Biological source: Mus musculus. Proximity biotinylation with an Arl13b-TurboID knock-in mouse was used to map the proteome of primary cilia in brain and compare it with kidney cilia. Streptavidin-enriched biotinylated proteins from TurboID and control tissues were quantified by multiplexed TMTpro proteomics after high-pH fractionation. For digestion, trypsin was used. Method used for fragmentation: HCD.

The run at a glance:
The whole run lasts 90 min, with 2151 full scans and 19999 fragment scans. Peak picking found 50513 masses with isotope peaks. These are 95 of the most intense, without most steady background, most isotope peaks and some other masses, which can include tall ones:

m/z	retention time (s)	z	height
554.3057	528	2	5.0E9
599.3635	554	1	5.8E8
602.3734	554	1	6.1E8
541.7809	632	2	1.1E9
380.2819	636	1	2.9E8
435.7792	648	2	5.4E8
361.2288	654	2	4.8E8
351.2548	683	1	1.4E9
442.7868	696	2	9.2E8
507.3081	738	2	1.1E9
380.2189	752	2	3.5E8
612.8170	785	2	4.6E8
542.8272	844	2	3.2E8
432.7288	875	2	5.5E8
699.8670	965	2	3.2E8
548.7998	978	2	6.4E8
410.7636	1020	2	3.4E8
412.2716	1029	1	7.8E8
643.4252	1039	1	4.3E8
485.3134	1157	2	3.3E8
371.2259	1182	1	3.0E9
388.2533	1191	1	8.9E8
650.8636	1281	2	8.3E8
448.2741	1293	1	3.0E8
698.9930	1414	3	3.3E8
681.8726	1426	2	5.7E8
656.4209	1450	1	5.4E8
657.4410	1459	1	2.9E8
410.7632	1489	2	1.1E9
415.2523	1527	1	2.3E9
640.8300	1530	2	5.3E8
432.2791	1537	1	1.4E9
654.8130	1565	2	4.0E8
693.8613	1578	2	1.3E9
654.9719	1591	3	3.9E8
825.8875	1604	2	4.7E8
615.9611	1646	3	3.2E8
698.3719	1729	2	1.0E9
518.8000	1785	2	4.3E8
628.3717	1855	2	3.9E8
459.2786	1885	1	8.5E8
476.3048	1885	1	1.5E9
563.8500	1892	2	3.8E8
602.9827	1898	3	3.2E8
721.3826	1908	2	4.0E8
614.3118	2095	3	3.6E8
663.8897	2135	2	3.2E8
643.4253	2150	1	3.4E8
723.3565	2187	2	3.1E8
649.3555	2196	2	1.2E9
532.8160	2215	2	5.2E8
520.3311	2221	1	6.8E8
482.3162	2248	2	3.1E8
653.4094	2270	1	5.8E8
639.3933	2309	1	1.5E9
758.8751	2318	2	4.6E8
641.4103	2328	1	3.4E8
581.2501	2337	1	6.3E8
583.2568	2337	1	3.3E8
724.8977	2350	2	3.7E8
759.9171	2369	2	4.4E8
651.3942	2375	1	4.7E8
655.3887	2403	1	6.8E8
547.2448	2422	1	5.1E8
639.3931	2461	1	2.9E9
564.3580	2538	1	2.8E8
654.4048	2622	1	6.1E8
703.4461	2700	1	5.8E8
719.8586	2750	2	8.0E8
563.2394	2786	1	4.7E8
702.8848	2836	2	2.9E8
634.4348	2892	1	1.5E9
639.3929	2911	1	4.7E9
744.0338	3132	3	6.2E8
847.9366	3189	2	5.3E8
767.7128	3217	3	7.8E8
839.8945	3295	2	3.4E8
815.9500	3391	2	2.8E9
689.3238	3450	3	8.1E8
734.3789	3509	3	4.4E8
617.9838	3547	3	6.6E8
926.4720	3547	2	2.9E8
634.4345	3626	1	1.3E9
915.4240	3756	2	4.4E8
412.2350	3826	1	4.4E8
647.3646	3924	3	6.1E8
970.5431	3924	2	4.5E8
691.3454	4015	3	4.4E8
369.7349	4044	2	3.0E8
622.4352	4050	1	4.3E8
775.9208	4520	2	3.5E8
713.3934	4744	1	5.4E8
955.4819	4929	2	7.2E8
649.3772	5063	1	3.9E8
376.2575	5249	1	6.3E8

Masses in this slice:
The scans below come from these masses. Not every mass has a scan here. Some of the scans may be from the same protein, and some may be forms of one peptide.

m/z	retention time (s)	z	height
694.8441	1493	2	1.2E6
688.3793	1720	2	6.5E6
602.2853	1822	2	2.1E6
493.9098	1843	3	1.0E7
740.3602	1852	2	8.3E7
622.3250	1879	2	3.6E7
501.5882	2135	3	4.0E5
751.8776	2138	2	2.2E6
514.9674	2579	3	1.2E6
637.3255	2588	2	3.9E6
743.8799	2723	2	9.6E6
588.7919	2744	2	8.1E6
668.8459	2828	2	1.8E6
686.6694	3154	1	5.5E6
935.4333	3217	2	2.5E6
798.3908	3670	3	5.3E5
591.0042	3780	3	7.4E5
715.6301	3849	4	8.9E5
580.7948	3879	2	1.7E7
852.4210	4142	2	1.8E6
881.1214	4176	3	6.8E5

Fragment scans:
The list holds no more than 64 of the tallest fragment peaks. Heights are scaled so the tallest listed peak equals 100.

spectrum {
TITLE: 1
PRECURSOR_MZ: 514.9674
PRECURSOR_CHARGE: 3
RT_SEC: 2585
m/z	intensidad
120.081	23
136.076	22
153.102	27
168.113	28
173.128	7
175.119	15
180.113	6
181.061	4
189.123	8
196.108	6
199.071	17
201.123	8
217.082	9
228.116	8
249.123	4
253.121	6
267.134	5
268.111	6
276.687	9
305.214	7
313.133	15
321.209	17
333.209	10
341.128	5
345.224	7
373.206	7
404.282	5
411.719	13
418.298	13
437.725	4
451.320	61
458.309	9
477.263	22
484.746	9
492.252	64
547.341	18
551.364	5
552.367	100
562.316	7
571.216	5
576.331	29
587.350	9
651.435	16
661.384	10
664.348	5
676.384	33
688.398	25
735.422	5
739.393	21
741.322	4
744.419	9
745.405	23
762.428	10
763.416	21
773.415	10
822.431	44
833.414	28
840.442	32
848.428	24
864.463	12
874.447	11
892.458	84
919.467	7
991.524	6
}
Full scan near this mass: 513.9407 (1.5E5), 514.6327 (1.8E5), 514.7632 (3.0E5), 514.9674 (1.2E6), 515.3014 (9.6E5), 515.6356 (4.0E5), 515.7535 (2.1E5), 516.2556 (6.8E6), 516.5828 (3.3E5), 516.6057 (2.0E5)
Interpretation: (tmtpro)-LEESEVTK(tmtpro), 0.99
Protein: Protein piccolo (Pclo, Q9QYX7)
Peak assignments:
276.687 y2^2
305.214 whole tag
418.298 b1
451.320 y1
547.341 b2
552.367 y2
651.435 y3
676.384 b3
735.422 a4
745.405 b4-H2O
763.416 b4
864.463 a5
874.447 b5-H2O
892.458 b5
991.524 b6

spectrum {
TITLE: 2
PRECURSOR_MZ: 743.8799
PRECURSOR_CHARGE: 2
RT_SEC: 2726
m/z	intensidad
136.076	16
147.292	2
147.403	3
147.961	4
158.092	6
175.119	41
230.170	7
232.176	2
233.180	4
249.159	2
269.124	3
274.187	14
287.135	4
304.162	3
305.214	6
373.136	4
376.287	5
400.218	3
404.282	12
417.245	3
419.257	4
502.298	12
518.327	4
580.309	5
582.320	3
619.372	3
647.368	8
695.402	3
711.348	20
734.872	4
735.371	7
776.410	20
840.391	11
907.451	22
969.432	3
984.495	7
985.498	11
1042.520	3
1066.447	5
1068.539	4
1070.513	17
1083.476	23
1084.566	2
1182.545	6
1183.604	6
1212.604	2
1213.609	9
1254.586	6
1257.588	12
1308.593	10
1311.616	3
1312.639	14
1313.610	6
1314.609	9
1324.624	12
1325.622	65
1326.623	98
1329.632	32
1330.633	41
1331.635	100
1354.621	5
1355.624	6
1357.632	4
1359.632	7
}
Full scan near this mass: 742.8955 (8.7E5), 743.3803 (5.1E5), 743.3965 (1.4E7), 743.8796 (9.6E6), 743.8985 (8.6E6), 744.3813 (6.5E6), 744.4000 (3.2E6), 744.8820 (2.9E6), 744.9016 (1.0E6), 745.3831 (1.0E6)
Interpretation: (tmtpro)-VNEEMYIER, 0.99
Protein: Calcium-dependent secretion activator 1 (Cadps, Q80TJ1)
Peak assignments:
136.076 imm. Y
158.092 y1-NH3
175.119 y1
287.135 y2-NH3
304.162 y2
305.214 whole tag
373.136 int NEE
376.287 a1
400.218 y3-NH3
404.282 b1
417.245 y3
518.327 b2
580.309 y4
619.372 a3
647.368 b3
711.348 y5
734.872 p-H2O^2
735.371 p-NH3^2
776.410 b4
840.391 y6
907.451 b5
969.432 y7
1042.520 a6
1066.447 y8-NH3
1070.513 b6
1083.476 y8
1183.604 b7
1312.639 b8
Likely interfering peptide: (tmtpro)-NYLSSDVEVR (2+, m/z 743.40): y2 274.187, y4 502.298, b2 582.320, b3 695.402, b6 984.495, b8 1212.604

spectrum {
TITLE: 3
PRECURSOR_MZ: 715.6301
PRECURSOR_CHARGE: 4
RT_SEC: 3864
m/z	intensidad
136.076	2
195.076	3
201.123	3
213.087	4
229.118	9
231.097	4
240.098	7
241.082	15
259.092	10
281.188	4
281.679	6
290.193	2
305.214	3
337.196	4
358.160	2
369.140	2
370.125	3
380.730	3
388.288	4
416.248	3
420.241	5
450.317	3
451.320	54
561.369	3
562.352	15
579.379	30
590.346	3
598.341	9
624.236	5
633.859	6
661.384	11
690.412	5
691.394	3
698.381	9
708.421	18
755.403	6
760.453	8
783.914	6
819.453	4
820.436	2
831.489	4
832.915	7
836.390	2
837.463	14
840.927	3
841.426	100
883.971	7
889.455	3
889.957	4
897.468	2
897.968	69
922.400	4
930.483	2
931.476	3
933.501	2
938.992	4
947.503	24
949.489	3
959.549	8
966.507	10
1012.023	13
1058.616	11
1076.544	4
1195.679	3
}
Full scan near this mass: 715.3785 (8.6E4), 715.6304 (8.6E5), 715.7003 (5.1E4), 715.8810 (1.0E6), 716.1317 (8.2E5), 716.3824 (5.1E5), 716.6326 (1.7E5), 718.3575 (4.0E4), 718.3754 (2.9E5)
Interpretation: (tmtpro)-DLGAVAQVHAENGDIVEEEQK(tmtpro), 0.99
Protein: Dihydropyrimidinase-related protein 4 (Dpysl4, O35098)
Peak assignments:
201.123 int DI-CO
229.118 int DI
231.097 int EE-CO
241.082 int EE-H2O
259.092 int EE
281.679 y2-NH3^2
290.193 y2^2
305.214 whole tag
358.160 int VEE
420.241 b1
451.320 y1
561.369 y2-H2O
562.352 a3
579.379 y2
590.346 b3
598.341 b9^2
633.859 b10^2
661.384 b4
690.412 y3-H2O
691.394 y3-NH3
698.381 b11^2
708.421 y3
755.403 b12^2
760.453 b5
783.914 b13^2
819.453 y4-H2O
820.436 y4-NH3
831.489 b6
832.915 y12^2
837.463 y4
841.426 b14^2
889.455 b15-NH3^2
889.957 b15-NH3^2 iso1
897.968 b15^2
938.992 b16-NH3^2
947.503 b16^2
959.549 b7
966.507 y5
1012.023 b17^2
1058.616 b8
1076.544 b18^2
1195.679 b9

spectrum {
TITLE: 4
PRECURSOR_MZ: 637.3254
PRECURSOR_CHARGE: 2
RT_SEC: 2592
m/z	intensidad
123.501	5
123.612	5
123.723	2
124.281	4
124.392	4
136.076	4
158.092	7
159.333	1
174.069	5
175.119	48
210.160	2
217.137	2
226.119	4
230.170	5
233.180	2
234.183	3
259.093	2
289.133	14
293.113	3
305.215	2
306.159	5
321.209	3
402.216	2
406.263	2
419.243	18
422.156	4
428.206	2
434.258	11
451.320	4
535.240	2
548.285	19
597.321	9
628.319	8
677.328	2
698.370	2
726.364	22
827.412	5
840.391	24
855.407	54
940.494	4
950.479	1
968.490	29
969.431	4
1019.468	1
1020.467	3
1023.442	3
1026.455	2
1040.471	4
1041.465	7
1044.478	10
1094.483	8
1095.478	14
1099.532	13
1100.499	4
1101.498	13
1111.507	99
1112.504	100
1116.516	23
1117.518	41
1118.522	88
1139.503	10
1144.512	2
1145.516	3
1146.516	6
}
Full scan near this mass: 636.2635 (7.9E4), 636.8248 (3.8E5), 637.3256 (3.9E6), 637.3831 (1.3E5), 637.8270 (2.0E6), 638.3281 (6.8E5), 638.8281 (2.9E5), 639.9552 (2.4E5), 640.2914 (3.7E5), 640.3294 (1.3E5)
Interpretation: (tmtpro)-EYEEIMR, 0.99
Protein: Nucleolar transcription factor 1 (Ubtf, P25976)
Peak assignments:
136.076 imm. Y
158.092 y1-NH3
175.119 y1
289.133 y2-NH3
305.215 whole tag
306.159 y2
402.216 y3-NH3
406.263 a1
419.243 y3
422.156 int YEE
434.258 b1
535.240 int YEEI
548.285 y4
597.321 b2
628.319 p-H2O^2
677.328 y5
698.370 a3
726.364 b3
827.412 a4
840.391 y6
855.407 b4
940.494 a5
950.479 b5-H2O
968.490 b5
1099.532 b6

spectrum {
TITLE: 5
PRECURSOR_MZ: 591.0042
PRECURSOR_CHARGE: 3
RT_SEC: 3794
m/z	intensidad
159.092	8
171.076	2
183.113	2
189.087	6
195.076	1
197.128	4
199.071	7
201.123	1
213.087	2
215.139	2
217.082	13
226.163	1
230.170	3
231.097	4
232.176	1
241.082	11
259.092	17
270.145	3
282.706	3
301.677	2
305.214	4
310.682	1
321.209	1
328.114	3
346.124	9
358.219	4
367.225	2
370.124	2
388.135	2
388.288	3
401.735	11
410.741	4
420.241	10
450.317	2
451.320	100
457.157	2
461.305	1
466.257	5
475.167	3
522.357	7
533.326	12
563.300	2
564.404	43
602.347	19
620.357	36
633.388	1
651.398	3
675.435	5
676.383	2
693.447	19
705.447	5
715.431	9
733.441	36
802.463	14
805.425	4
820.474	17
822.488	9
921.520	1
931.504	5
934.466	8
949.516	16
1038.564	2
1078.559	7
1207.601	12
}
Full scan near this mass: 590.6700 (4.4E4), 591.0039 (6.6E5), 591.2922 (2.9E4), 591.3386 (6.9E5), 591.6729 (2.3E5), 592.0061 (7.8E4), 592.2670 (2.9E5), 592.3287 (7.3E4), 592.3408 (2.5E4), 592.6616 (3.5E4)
Interpretation: (tmtpro)-DISISEEEIK(tmtpro), 0.99
Protein: Protein piccolo (Pclo, Q9QYX7)
Peak assignments:
183.113 int IS-H2O
189.087 int SE-CO
199.071 int SE-H2O
201.123 int IS
217.082 int SE
226.163 y1^2
231.097 int EE-CO
241.082 int EE-H2O
259.092 int EE
282.706 y2^2
305.214 whole tag
328.114 int SEE-H2O
346.124 int SEE
370.124 int EEE-H2O
388.135 int EEE
420.241 b1
451.320 y1
475.167 int SEEE
533.326 b2
564.404 y2
602.347 b3-H2O
620.357 b3
675.435 y3-H2O
676.383 y9^2
693.447 y3
705.447 a4
715.431 b4-H2O
733.441 b4
802.463 b5-H2O
820.474 b5
822.488 y4
921.520 a6
931.504 b6-H2O
949.516 b6
1038.564 y6
1078.559 b7
1207.601 b8

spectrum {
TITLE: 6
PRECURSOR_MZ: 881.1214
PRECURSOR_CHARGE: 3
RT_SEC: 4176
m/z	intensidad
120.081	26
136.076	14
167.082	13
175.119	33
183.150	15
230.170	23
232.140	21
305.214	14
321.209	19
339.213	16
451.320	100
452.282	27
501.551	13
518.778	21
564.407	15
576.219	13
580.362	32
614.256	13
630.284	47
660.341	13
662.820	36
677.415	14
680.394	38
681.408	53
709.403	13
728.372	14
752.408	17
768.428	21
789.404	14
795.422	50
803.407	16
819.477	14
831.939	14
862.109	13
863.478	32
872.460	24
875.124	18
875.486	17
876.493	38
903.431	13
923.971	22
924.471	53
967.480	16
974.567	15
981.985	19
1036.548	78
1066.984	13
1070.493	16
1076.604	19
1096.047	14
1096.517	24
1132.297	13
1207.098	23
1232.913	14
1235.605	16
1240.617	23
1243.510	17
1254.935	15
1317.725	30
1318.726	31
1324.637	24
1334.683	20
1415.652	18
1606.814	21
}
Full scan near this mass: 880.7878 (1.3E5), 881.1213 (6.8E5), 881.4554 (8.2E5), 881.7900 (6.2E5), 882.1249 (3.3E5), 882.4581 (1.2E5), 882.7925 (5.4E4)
Interpretation: (tmtpro)-FLDDEREDAPLPTEEEK(tmtpro), 0.95
Protein: Rap guanine nucleotide exchange factor 4 (Rapgef4, Q9EQZ6)
Peak assignments:
120.081 imm. F
305.214 whole tag
451.320 y1
452.282 b1
518.778 y6^2
580.362 y2
662.820 b8^2
680.394 b3
709.403 y3
795.422 b4
803.407 b11^2
875.124 p-H2O^3
923.971 y13^2
924.471 b5
1036.548 y6
1317.725 y9
1318.726 y9 iso1
1324.637 b8

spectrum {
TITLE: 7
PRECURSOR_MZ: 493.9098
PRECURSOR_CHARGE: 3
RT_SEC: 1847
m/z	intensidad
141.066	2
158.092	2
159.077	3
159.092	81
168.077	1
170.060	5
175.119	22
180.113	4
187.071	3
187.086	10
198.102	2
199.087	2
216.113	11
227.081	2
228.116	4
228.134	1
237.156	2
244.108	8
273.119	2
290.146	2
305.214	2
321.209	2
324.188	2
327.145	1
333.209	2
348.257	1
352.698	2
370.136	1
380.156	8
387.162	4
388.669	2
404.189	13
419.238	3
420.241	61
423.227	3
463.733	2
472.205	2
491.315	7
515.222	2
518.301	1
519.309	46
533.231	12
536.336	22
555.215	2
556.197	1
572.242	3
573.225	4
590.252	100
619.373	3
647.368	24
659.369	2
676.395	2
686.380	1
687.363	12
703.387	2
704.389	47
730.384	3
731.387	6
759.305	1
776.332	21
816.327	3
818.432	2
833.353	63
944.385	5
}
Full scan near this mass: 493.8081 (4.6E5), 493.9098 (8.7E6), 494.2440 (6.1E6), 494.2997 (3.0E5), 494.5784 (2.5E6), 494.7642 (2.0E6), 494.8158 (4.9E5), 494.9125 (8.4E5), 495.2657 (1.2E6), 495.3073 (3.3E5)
Interpretation: (tmtpro)-DVQGWGENDR, 0.99
Protein: Serine/threonine-protein phosphatase PP1-beta catalytic subunit (Ppp1cb, P62141) (or a close relative)
Peak assignments:
158.092 y1-NH3
159.077 int GE-CO
159.092 imm. W
175.119 y1
187.071 int GE
216.113 int GW-CO
228.134 int VQ
244.108 int GW
273.119 y2-NH3
290.146 y2
305.214 whole tag
380.156 y6-NH3^2
387.162 y3-NH3
388.669 y6^2
404.189 y3
420.241 b1
472.205 y8-H2O^2
491.315 a2
515.222 y4-H2O
519.309 b2
533.231 y4
572.242 y5-H2O
573.225 y5-NH3
590.252 y5
619.373 a3
647.368 b3
676.395 a4
686.380 b4-H2O
687.363 b4-NH3
704.389 b4
759.305 y6-NH3
776.332 y6
816.327 y7-NH3
833.353 y7
944.385 y8-NH3

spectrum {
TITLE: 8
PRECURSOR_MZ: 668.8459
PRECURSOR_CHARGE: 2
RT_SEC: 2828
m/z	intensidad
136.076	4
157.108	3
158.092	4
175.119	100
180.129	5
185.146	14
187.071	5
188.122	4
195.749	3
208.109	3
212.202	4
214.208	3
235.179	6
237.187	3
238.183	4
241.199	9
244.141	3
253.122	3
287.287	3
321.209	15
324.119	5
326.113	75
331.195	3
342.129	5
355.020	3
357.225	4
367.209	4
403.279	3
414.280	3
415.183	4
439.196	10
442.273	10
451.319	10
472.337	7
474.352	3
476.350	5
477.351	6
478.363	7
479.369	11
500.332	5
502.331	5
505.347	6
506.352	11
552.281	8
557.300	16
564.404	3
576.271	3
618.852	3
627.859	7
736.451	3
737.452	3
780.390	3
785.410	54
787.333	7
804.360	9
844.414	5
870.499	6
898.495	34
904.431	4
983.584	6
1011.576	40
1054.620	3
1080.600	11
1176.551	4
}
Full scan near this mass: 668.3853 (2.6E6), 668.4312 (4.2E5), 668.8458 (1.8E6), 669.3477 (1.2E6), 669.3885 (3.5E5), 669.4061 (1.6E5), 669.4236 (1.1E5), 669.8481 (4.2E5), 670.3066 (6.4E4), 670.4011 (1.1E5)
Interpretation: (tmtpro)-HDLDLIC(triox)R, 0.90
Protein: Serine/threonine-protein phosphatase PP1-beta catalytic subunit (Ppp1cb, P62141) (or a close relative)
Peak assignments:
157.108 y1-H2O
158.092 y1-NH3
175.119 y1
326.113 y2
414.280 a1
439.196 y3
442.273 b1
552.281 y4
557.300 b2
780.390 y6
785.410 b4
870.499 a5
898.495 b5
983.584 a6
1011.576 b6

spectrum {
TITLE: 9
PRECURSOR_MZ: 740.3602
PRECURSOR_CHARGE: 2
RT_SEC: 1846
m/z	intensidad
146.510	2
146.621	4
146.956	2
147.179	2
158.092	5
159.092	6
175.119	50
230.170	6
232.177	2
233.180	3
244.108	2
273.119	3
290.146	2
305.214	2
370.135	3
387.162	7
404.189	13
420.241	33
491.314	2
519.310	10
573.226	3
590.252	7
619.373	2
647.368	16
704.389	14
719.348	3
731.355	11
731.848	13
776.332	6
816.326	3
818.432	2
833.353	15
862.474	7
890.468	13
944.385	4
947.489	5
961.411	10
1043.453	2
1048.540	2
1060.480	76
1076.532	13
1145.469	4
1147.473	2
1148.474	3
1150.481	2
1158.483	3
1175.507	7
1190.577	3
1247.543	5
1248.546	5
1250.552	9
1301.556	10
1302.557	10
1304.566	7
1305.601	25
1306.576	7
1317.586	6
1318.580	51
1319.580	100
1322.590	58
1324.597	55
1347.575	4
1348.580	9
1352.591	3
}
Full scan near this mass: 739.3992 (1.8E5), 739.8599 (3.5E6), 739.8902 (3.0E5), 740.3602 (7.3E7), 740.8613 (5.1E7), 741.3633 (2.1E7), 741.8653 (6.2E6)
Same neutral mass as scan 7, at another charge and at about the same time. Shared peaks include that scan's b3, b4, y1, y2, y3, y5, y6 and y7.
Interpretation: (tmtpro)-DVQGWGENDR, 0.99
Protein: Serine/threonine-protein phosphatase PP1-beta catalytic subunit (Ppp1cb, P62141) (or a close relative)
Peak assignments:
158.092 y1-NH3
159.092 imm. W
175.119 y1
244.108 int GW
273.119 y2-NH3
290.146 y2
305.214 whole tag
387.162 y3-NH3
404.189 y3
420.241 b1
491.314 a2
519.310 b2
573.226 y5-NH3
590.252 y5
619.373 a3
647.368 b3
704.389 b4
731.355 p-H2O^2
731.848 p-NH3^2
776.332 y6
816.326 y7-NH3
833.353 y7
862.474 a5
890.468 b5
944.385 y8-NH3
947.489 b6
961.411 y8
1043.453 y9-NH3
1048.540 a7
1060.480 y9
1076.532 b7
1190.577 b8
1305.601 b9

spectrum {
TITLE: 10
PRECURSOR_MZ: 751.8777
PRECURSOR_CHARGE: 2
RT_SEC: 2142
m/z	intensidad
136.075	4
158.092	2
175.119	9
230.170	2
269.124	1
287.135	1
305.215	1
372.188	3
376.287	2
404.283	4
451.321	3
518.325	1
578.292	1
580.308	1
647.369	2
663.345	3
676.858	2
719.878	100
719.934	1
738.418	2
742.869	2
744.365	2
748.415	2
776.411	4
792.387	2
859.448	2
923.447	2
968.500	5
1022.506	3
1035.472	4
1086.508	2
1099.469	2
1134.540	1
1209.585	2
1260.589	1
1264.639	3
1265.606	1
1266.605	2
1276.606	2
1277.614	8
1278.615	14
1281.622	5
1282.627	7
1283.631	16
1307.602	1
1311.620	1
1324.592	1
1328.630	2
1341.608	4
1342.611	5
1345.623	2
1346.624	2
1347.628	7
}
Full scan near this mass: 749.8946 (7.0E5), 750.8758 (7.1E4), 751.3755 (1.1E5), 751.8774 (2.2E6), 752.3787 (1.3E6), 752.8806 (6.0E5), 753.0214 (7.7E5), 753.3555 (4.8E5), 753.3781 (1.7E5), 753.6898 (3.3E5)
Relative to scan 2, the neutral mass is about 16.00 Da heavier. Recurring here: scan 2's b1, b2, b3, b4, y1 and y4. Shifted by that mass: scan 2's b5 to 923.447, b6 to 1086.508, b8 to 1328.630, y8 to 1099.469.
Interpretation: (tmtpro)-VNEEM(ox)YIER, 0.99
Protein: Calcium-dependent secretion activator 1 (Cadps, Q80TJ1)
Peak assignments:
136.075 imm. Y
158.092 y1-NH3
175.119 y1
287.135 y2-NH3
305.215 whole tag
376.287 a1
404.283 b1
518.325 b2
580.308 y4
647.369 b3
663.345 y5-CH4SO
719.878 p-CH4SO^2
742.869 p-H2O^2
748.415 a4
776.411 b4
792.387 y6-CH4SO
859.448 b5-CH4SO
923.447 b5
1022.506 b6-CH4SO
1035.472 y8-CH4SO
1086.508 b6
1099.469 y8
1264.639 b8-CH4SO
1328.630 b8

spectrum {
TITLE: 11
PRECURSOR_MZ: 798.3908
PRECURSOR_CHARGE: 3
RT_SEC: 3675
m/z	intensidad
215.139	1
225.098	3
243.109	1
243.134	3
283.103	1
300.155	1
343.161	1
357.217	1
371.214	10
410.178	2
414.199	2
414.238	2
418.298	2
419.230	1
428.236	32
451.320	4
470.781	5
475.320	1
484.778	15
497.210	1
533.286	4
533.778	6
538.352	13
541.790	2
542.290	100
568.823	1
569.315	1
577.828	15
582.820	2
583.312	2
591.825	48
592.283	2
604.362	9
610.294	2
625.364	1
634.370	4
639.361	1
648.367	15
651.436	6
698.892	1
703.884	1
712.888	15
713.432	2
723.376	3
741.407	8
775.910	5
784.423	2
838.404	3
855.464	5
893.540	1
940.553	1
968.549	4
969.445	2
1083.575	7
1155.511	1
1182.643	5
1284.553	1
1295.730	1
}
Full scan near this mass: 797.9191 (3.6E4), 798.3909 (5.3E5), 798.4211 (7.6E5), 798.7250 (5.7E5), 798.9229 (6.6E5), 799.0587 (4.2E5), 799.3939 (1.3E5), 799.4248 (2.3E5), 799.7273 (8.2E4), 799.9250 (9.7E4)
Interpretation: SHNASIIDMGEESENQLSK(tmtpro), 0.90
Protein: Calcium-dependent secretion activator 1 (Cadps, Q80TJ1)
Peak assignments:
225.098 b2
410.178 b4
451.320 y1
497.210 b5
538.352 y2
592.283 b6-H2O
610.294 b6
651.436 y3
723.376 b7
838.404 b8
893.540 y5
969.445 b9
1155.511 b11
1284.553 b12

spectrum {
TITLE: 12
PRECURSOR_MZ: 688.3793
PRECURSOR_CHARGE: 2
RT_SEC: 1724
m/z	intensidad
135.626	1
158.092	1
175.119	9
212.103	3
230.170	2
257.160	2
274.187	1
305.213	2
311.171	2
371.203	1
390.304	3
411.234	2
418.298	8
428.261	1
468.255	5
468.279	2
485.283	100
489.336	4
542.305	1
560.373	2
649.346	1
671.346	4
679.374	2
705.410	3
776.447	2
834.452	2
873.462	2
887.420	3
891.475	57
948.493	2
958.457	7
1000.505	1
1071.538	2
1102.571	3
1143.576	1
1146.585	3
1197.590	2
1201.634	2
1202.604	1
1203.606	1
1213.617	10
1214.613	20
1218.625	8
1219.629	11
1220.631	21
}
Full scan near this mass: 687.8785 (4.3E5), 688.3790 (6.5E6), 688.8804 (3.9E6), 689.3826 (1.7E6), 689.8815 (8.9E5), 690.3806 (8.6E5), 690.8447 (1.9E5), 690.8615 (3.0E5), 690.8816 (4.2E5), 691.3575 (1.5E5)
Interpretation: (tmtpro)-ALQEDSPGVR, 0.80; alternatively another sequence or form, 0.20
Protein: Zinc finger protein 32 (Znf32, Q80V23), if the peptide is right
Peak assignments:
158.092 y1-NH3
175.119 y1
257.160 y2-NH3
274.187 y2
305.213 whole tag
411.234 y4-NH3
428.261 y4
489.336 b2
679.374 p-H2O^2
887.420 y8
948.493 b6
1000.505 y9
1102.571 b8
1201.634 b9

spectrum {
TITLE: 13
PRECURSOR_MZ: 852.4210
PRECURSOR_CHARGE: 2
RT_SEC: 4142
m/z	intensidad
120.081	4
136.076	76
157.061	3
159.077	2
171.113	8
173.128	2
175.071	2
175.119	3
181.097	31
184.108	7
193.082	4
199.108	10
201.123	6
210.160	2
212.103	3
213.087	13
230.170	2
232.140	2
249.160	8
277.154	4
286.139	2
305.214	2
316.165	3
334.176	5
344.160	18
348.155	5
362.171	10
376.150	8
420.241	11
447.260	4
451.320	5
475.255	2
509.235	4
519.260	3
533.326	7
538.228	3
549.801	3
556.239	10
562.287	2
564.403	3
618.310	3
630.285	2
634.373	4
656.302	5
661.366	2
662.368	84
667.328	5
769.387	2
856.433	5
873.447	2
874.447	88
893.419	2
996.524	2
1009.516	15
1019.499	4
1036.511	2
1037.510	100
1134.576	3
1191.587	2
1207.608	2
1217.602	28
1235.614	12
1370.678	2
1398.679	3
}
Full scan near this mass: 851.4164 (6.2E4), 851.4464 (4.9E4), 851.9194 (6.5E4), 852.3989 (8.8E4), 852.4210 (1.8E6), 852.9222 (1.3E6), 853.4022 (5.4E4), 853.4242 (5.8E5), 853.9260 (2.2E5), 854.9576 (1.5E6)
Interpretation: (tmtpro)-DLEPDYPTYLSS, 0.99
Protein: Protein piccolo (Pclo, Q9QYX7)
Peak assignments:
136.076 imm. Y
171.113 int PT-CO
173.128 int LS-CO
175.071 y2-H2O
181.097 int PT-H2O
193.082 y2
199.108 int PT
201.123 int LS
213.087 int PD
249.160 int YL-CO
277.154 int YL
305.214 whole tag
344.160 int YPT-H2O
362.171 int YPT
376.150 int PDY
420.241 b1
475.255 int PTYL
533.326 b2
562.287 int PTYLS
634.373 a3
662.368 b3
667.328 y6
856.433 b5-H2O
874.447 b5
1009.516 a6
1019.499 b6-H2O
1037.510 b6
1217.602 b8-H2O
1235.614 b8
1370.678 a9
1398.679 b9

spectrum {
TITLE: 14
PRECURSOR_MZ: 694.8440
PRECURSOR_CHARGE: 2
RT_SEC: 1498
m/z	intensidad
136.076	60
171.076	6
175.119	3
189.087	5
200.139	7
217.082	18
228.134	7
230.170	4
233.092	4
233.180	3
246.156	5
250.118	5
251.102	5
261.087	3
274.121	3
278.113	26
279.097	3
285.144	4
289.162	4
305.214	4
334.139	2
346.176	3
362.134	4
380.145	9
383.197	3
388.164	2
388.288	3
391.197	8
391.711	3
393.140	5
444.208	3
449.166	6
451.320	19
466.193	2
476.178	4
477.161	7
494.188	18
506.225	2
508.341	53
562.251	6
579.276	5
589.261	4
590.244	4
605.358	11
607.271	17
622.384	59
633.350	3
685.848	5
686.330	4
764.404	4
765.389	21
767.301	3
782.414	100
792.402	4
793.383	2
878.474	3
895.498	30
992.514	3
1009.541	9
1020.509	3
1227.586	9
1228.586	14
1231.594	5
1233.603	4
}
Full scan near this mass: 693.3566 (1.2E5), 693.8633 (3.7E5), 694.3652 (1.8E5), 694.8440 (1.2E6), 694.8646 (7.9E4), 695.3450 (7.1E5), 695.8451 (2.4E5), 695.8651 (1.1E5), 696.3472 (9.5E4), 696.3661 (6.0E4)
Interpretation: TDYNLC(cam)NGK(tmtpro), 0.99
Protein: Calcium-dependent secretion activator 1 (Cadps, Q80TJ1)
Peak assignments:
136.076 imm. Y
189.087 a2
200.139 int NL-CO
217.082 b2
228.134 int NL
250.118 int YN-CO
251.102 int DY-CO
274.121 int LC(cam)
278.113 int YN
279.097 int DY
305.214 whole tag
362.134 b3-H2O
380.145 b3
383.197 y4-NH3^2
388.164 int NLC(cam)
391.197 int YNL
391.711 y4^2
393.140 int DYN
451.320 y1
466.193 a4
476.178 b4-H2O
477.161 b4-NH3
494.188 b4
506.225 int DYNL
508.341 y2
579.276 a5
589.261 b5-H2O
590.244 b5-NH3
605.358 y3-NH3
607.271 b5
622.384 y3
686.330 p-NH3^2
764.404 y4-H2O
765.389 y4-NH3
767.301 b6
782.414 y4
878.474 y5-NH3
895.498 y5
992.514 y6-NH3
1009.541 y6

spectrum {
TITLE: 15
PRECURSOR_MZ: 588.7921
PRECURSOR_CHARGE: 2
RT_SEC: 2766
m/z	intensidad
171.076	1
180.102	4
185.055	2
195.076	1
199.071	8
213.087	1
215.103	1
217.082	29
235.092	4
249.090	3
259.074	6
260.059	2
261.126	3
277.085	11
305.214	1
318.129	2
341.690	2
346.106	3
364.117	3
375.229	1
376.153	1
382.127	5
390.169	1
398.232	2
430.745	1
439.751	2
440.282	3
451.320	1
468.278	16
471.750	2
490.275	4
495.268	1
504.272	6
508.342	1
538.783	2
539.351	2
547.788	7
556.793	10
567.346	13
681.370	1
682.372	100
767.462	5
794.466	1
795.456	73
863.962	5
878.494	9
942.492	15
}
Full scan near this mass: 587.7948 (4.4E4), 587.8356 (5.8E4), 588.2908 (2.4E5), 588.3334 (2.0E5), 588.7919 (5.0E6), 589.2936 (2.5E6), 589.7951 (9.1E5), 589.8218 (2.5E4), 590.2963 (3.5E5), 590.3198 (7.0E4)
Interpretation: (tmtpro)-YVDLM(ox)ES, 0.99
Protein: Calcium-dependent secretion activator 1 (Cadps, Q80TJ1) (or a close relative)
Peak assignments:
215.103 int VD
217.082 y2-H2O
235.092 y2
249.090 int M(ox)E-CO
259.074 int M(ox)E-H2O
261.126 int LM(ox)
277.085 int M(ox)E
305.214 whole tag
318.129 y3-CH4SO
364.117 y3-H2O
376.153 int DLM(ox)
382.127 y3
390.169 int LM(ox)E
440.282 a1
468.278 b1
539.351 a2
556.793 p-CH4SO^2
567.346 b2
682.372 b3
767.462 a4
795.456 b4
878.494 b5-CH4SO
942.492 b5

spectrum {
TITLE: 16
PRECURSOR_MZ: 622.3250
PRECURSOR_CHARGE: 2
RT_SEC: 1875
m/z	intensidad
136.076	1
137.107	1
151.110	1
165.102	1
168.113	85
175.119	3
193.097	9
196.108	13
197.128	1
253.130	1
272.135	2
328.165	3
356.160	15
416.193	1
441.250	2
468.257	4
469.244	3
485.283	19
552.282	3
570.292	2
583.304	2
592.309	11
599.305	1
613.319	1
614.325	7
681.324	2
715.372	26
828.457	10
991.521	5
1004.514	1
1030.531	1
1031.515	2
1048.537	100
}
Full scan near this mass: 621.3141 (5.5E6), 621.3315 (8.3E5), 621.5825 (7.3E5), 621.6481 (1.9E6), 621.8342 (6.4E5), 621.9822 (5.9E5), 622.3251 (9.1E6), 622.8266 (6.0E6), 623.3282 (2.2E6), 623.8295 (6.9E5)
Interpretation: not identified

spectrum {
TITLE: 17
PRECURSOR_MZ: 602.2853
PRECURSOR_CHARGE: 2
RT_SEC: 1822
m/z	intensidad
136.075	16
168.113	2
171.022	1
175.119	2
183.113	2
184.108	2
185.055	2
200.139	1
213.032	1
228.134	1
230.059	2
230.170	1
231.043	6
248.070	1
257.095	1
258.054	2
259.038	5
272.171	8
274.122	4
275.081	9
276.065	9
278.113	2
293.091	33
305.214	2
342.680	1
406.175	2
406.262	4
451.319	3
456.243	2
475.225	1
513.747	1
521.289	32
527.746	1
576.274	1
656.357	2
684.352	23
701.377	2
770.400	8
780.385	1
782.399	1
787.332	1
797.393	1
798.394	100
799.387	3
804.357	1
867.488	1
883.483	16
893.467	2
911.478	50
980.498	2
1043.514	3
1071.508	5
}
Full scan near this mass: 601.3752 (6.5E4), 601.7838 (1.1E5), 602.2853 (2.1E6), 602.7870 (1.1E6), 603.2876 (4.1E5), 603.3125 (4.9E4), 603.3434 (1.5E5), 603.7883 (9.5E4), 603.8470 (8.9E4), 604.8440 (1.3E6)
Interpretation: (tmtpro)-TDYNLC(cam)N, 0.99
Protein: Calcium-dependent secretion activator 1 (Cadps, Q80TJ1)
Peak assignments:
136.075 imm. Y
200.139 int NL-CO
228.134 int NL
274.122 int LC(cam)
275.081 y2-H2O
276.065 y2-NH3
278.113 int YN
293.091 y2
305.214 whole tag
406.175 y3
406.262 b1
521.289 b2
656.357 a3
684.352 b3
770.400 a4
780.385 b4-H2O
798.394 b4
883.483 a5
893.467 b5-H2O
911.478 b5
1043.514 a6
1071.508 b6

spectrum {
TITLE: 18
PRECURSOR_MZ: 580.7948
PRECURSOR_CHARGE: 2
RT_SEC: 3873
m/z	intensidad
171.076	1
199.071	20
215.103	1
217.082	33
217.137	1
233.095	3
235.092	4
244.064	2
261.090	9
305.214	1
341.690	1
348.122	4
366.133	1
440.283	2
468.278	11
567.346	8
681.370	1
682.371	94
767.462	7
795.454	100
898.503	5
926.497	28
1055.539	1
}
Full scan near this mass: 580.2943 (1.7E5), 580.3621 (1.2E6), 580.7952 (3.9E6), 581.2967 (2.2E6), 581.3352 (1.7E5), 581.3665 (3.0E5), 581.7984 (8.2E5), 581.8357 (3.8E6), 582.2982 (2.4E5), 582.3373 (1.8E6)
Compared with scan 15, the neutral mass is about 15.99 Da lighter. The peaks in common include scan 15's b1, b2, b3, b4 and y2. Shifted by that mass: that scan's b5 to 926.497, y3 to 366.133.
Interpretation: (tmtpro)-YVDLMES, 0.99
Protein: Calcium-dependent secretion activator 1 (Cadps, Q80TJ1) (or a close relative)
Peak assignments:
215.103 int VD
217.082 y2-H2O
233.095 int ME-CO
235.092 y2
261.090 int ME
305.214 whole tag
348.122 y3-H2O
366.133 y3
440.283 a1
468.278 b1
567.346 b2
682.371 b3
767.462 a4
795.454 b4
898.503 a5
926.497 b5
1055.539 b6

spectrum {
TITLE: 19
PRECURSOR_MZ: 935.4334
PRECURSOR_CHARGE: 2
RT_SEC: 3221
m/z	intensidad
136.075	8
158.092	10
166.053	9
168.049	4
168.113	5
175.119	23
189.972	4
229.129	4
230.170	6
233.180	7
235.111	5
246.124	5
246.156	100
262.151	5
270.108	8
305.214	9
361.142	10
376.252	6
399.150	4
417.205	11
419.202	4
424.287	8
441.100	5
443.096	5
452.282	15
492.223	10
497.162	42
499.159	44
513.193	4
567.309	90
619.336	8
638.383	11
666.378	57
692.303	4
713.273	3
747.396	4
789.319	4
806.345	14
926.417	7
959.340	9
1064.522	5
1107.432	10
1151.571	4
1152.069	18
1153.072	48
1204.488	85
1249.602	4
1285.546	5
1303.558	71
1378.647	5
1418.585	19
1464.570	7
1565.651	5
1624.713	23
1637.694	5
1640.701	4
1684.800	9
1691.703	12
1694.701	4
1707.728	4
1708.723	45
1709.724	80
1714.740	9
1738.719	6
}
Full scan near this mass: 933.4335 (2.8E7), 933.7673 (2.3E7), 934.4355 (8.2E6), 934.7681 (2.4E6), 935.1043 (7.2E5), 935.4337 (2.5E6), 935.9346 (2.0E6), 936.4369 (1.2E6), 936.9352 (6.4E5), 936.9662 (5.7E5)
Interpretation: (tmtpro)-FDVPGDENAEMDAR, 0.99
Protein: Ras GTPase-activating-like protein IQGAP1 (Iqgap1, Q9JKF1)
Peak assignments:
158.092 y1-NH3
175.119 y1
229.129 y2-NH3
246.156 y2
270.108 int PGD
305.214 whole tag
399.150 int PGDE
424.287 a1
452.282 b1
492.223 y4
513.193 int PGDEN
567.309 b2
638.383 a3
666.378 b3
692.303 y6
789.319 y7-NH3
806.345 y7
1064.522 b7
1107.432 y10
1204.488 y11
1249.602 b9
1285.546 y12-H2O
1303.558 y12
1378.647 b10
1418.585 y13
1624.713 b12

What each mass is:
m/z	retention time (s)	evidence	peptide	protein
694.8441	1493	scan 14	TDYNLC(cam)NGK(tmtpro)	Cadps
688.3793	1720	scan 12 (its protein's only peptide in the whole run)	(tmtpro)-ALQEDSPGVR (uncertain)	Znf32, if the peptide is right (rests on one peptide)
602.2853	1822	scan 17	(tmtpro)-TDYNLC(cam)N	Cadps
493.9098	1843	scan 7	(tmtpro)-DVQGWGENDR	Ppp1cb (or a close relative)
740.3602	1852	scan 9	(tmtpro)-DVQGWGENDR	Ppp1cb (or a close relative)
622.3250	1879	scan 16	unknown	-
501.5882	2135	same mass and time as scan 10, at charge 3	(tmtpro)-VNEEM(ox)YIER	Cadps
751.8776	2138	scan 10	(tmtpro)-VNEEM(ox)YIER	Cadps
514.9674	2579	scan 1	(tmtpro)-LEESEVTK(tmtpro)	Pclo
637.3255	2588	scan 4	(tmtpro)-EYEEIMR	Ubtf
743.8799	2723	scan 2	(tmtpro)-VNEEMYIER	Cadps
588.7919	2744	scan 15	(tmtpro)-YVDLM(ox)ES	Cadps (or a close relative)
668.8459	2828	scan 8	(tmtpro)-HDLDLIC(triox)R	Ppp1cb (or a close relative)
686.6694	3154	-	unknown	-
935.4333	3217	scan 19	(tmtpro)-FDVPGDENAEMDAR	Iqgap1
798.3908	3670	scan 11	SHNASIIDMGEESENQLSK(tmtpro)	Cadps
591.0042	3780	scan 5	(tmtpro)-DISISEEEIK(tmtpro)	Pclo
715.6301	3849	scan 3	(tmtpro)-DLGAVAQVHAENGDIVEEEQK(tmtpro)	Dpysl4
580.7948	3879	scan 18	(tmtpro)-YVDLMES	Cadps (or a close relative)
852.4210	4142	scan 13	(tmtpro)-DLEPDYPTYLSS	Pclo
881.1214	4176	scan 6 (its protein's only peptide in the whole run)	(tmtpro)-FLDDEREDAPLPTEEEK(tmtpro)	Rapgef4 (rests on one peptide)

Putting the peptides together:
- Scans 1, 5 and 13: 3 peptides of Protein piccolo (Pclo, Q9QYX7). These scans cover residues 1130-1137, 1396-1405 and 4139-4150 of its 5068 residues.
- Scans 2, 10, 11, 14, 15, 17 and 18: 5 peptides of Calcium-dependent secretion activator 1 (Cadps, Q80TJ1). These scans cover residues 371-389, 962-970, 986-992 and 1250-1258 of its 1355 residues. 1 of the peptides could also come from a close relative.
- Scans 7, 8 and 9: 2 peptides of Serine/threonine-protein phosphatase PP1-beta catalytic subunit (Ppp1cb, P62141). These scans cover residues 211-220 and 238-245 of its 327 residues. Each could also come from a close relative.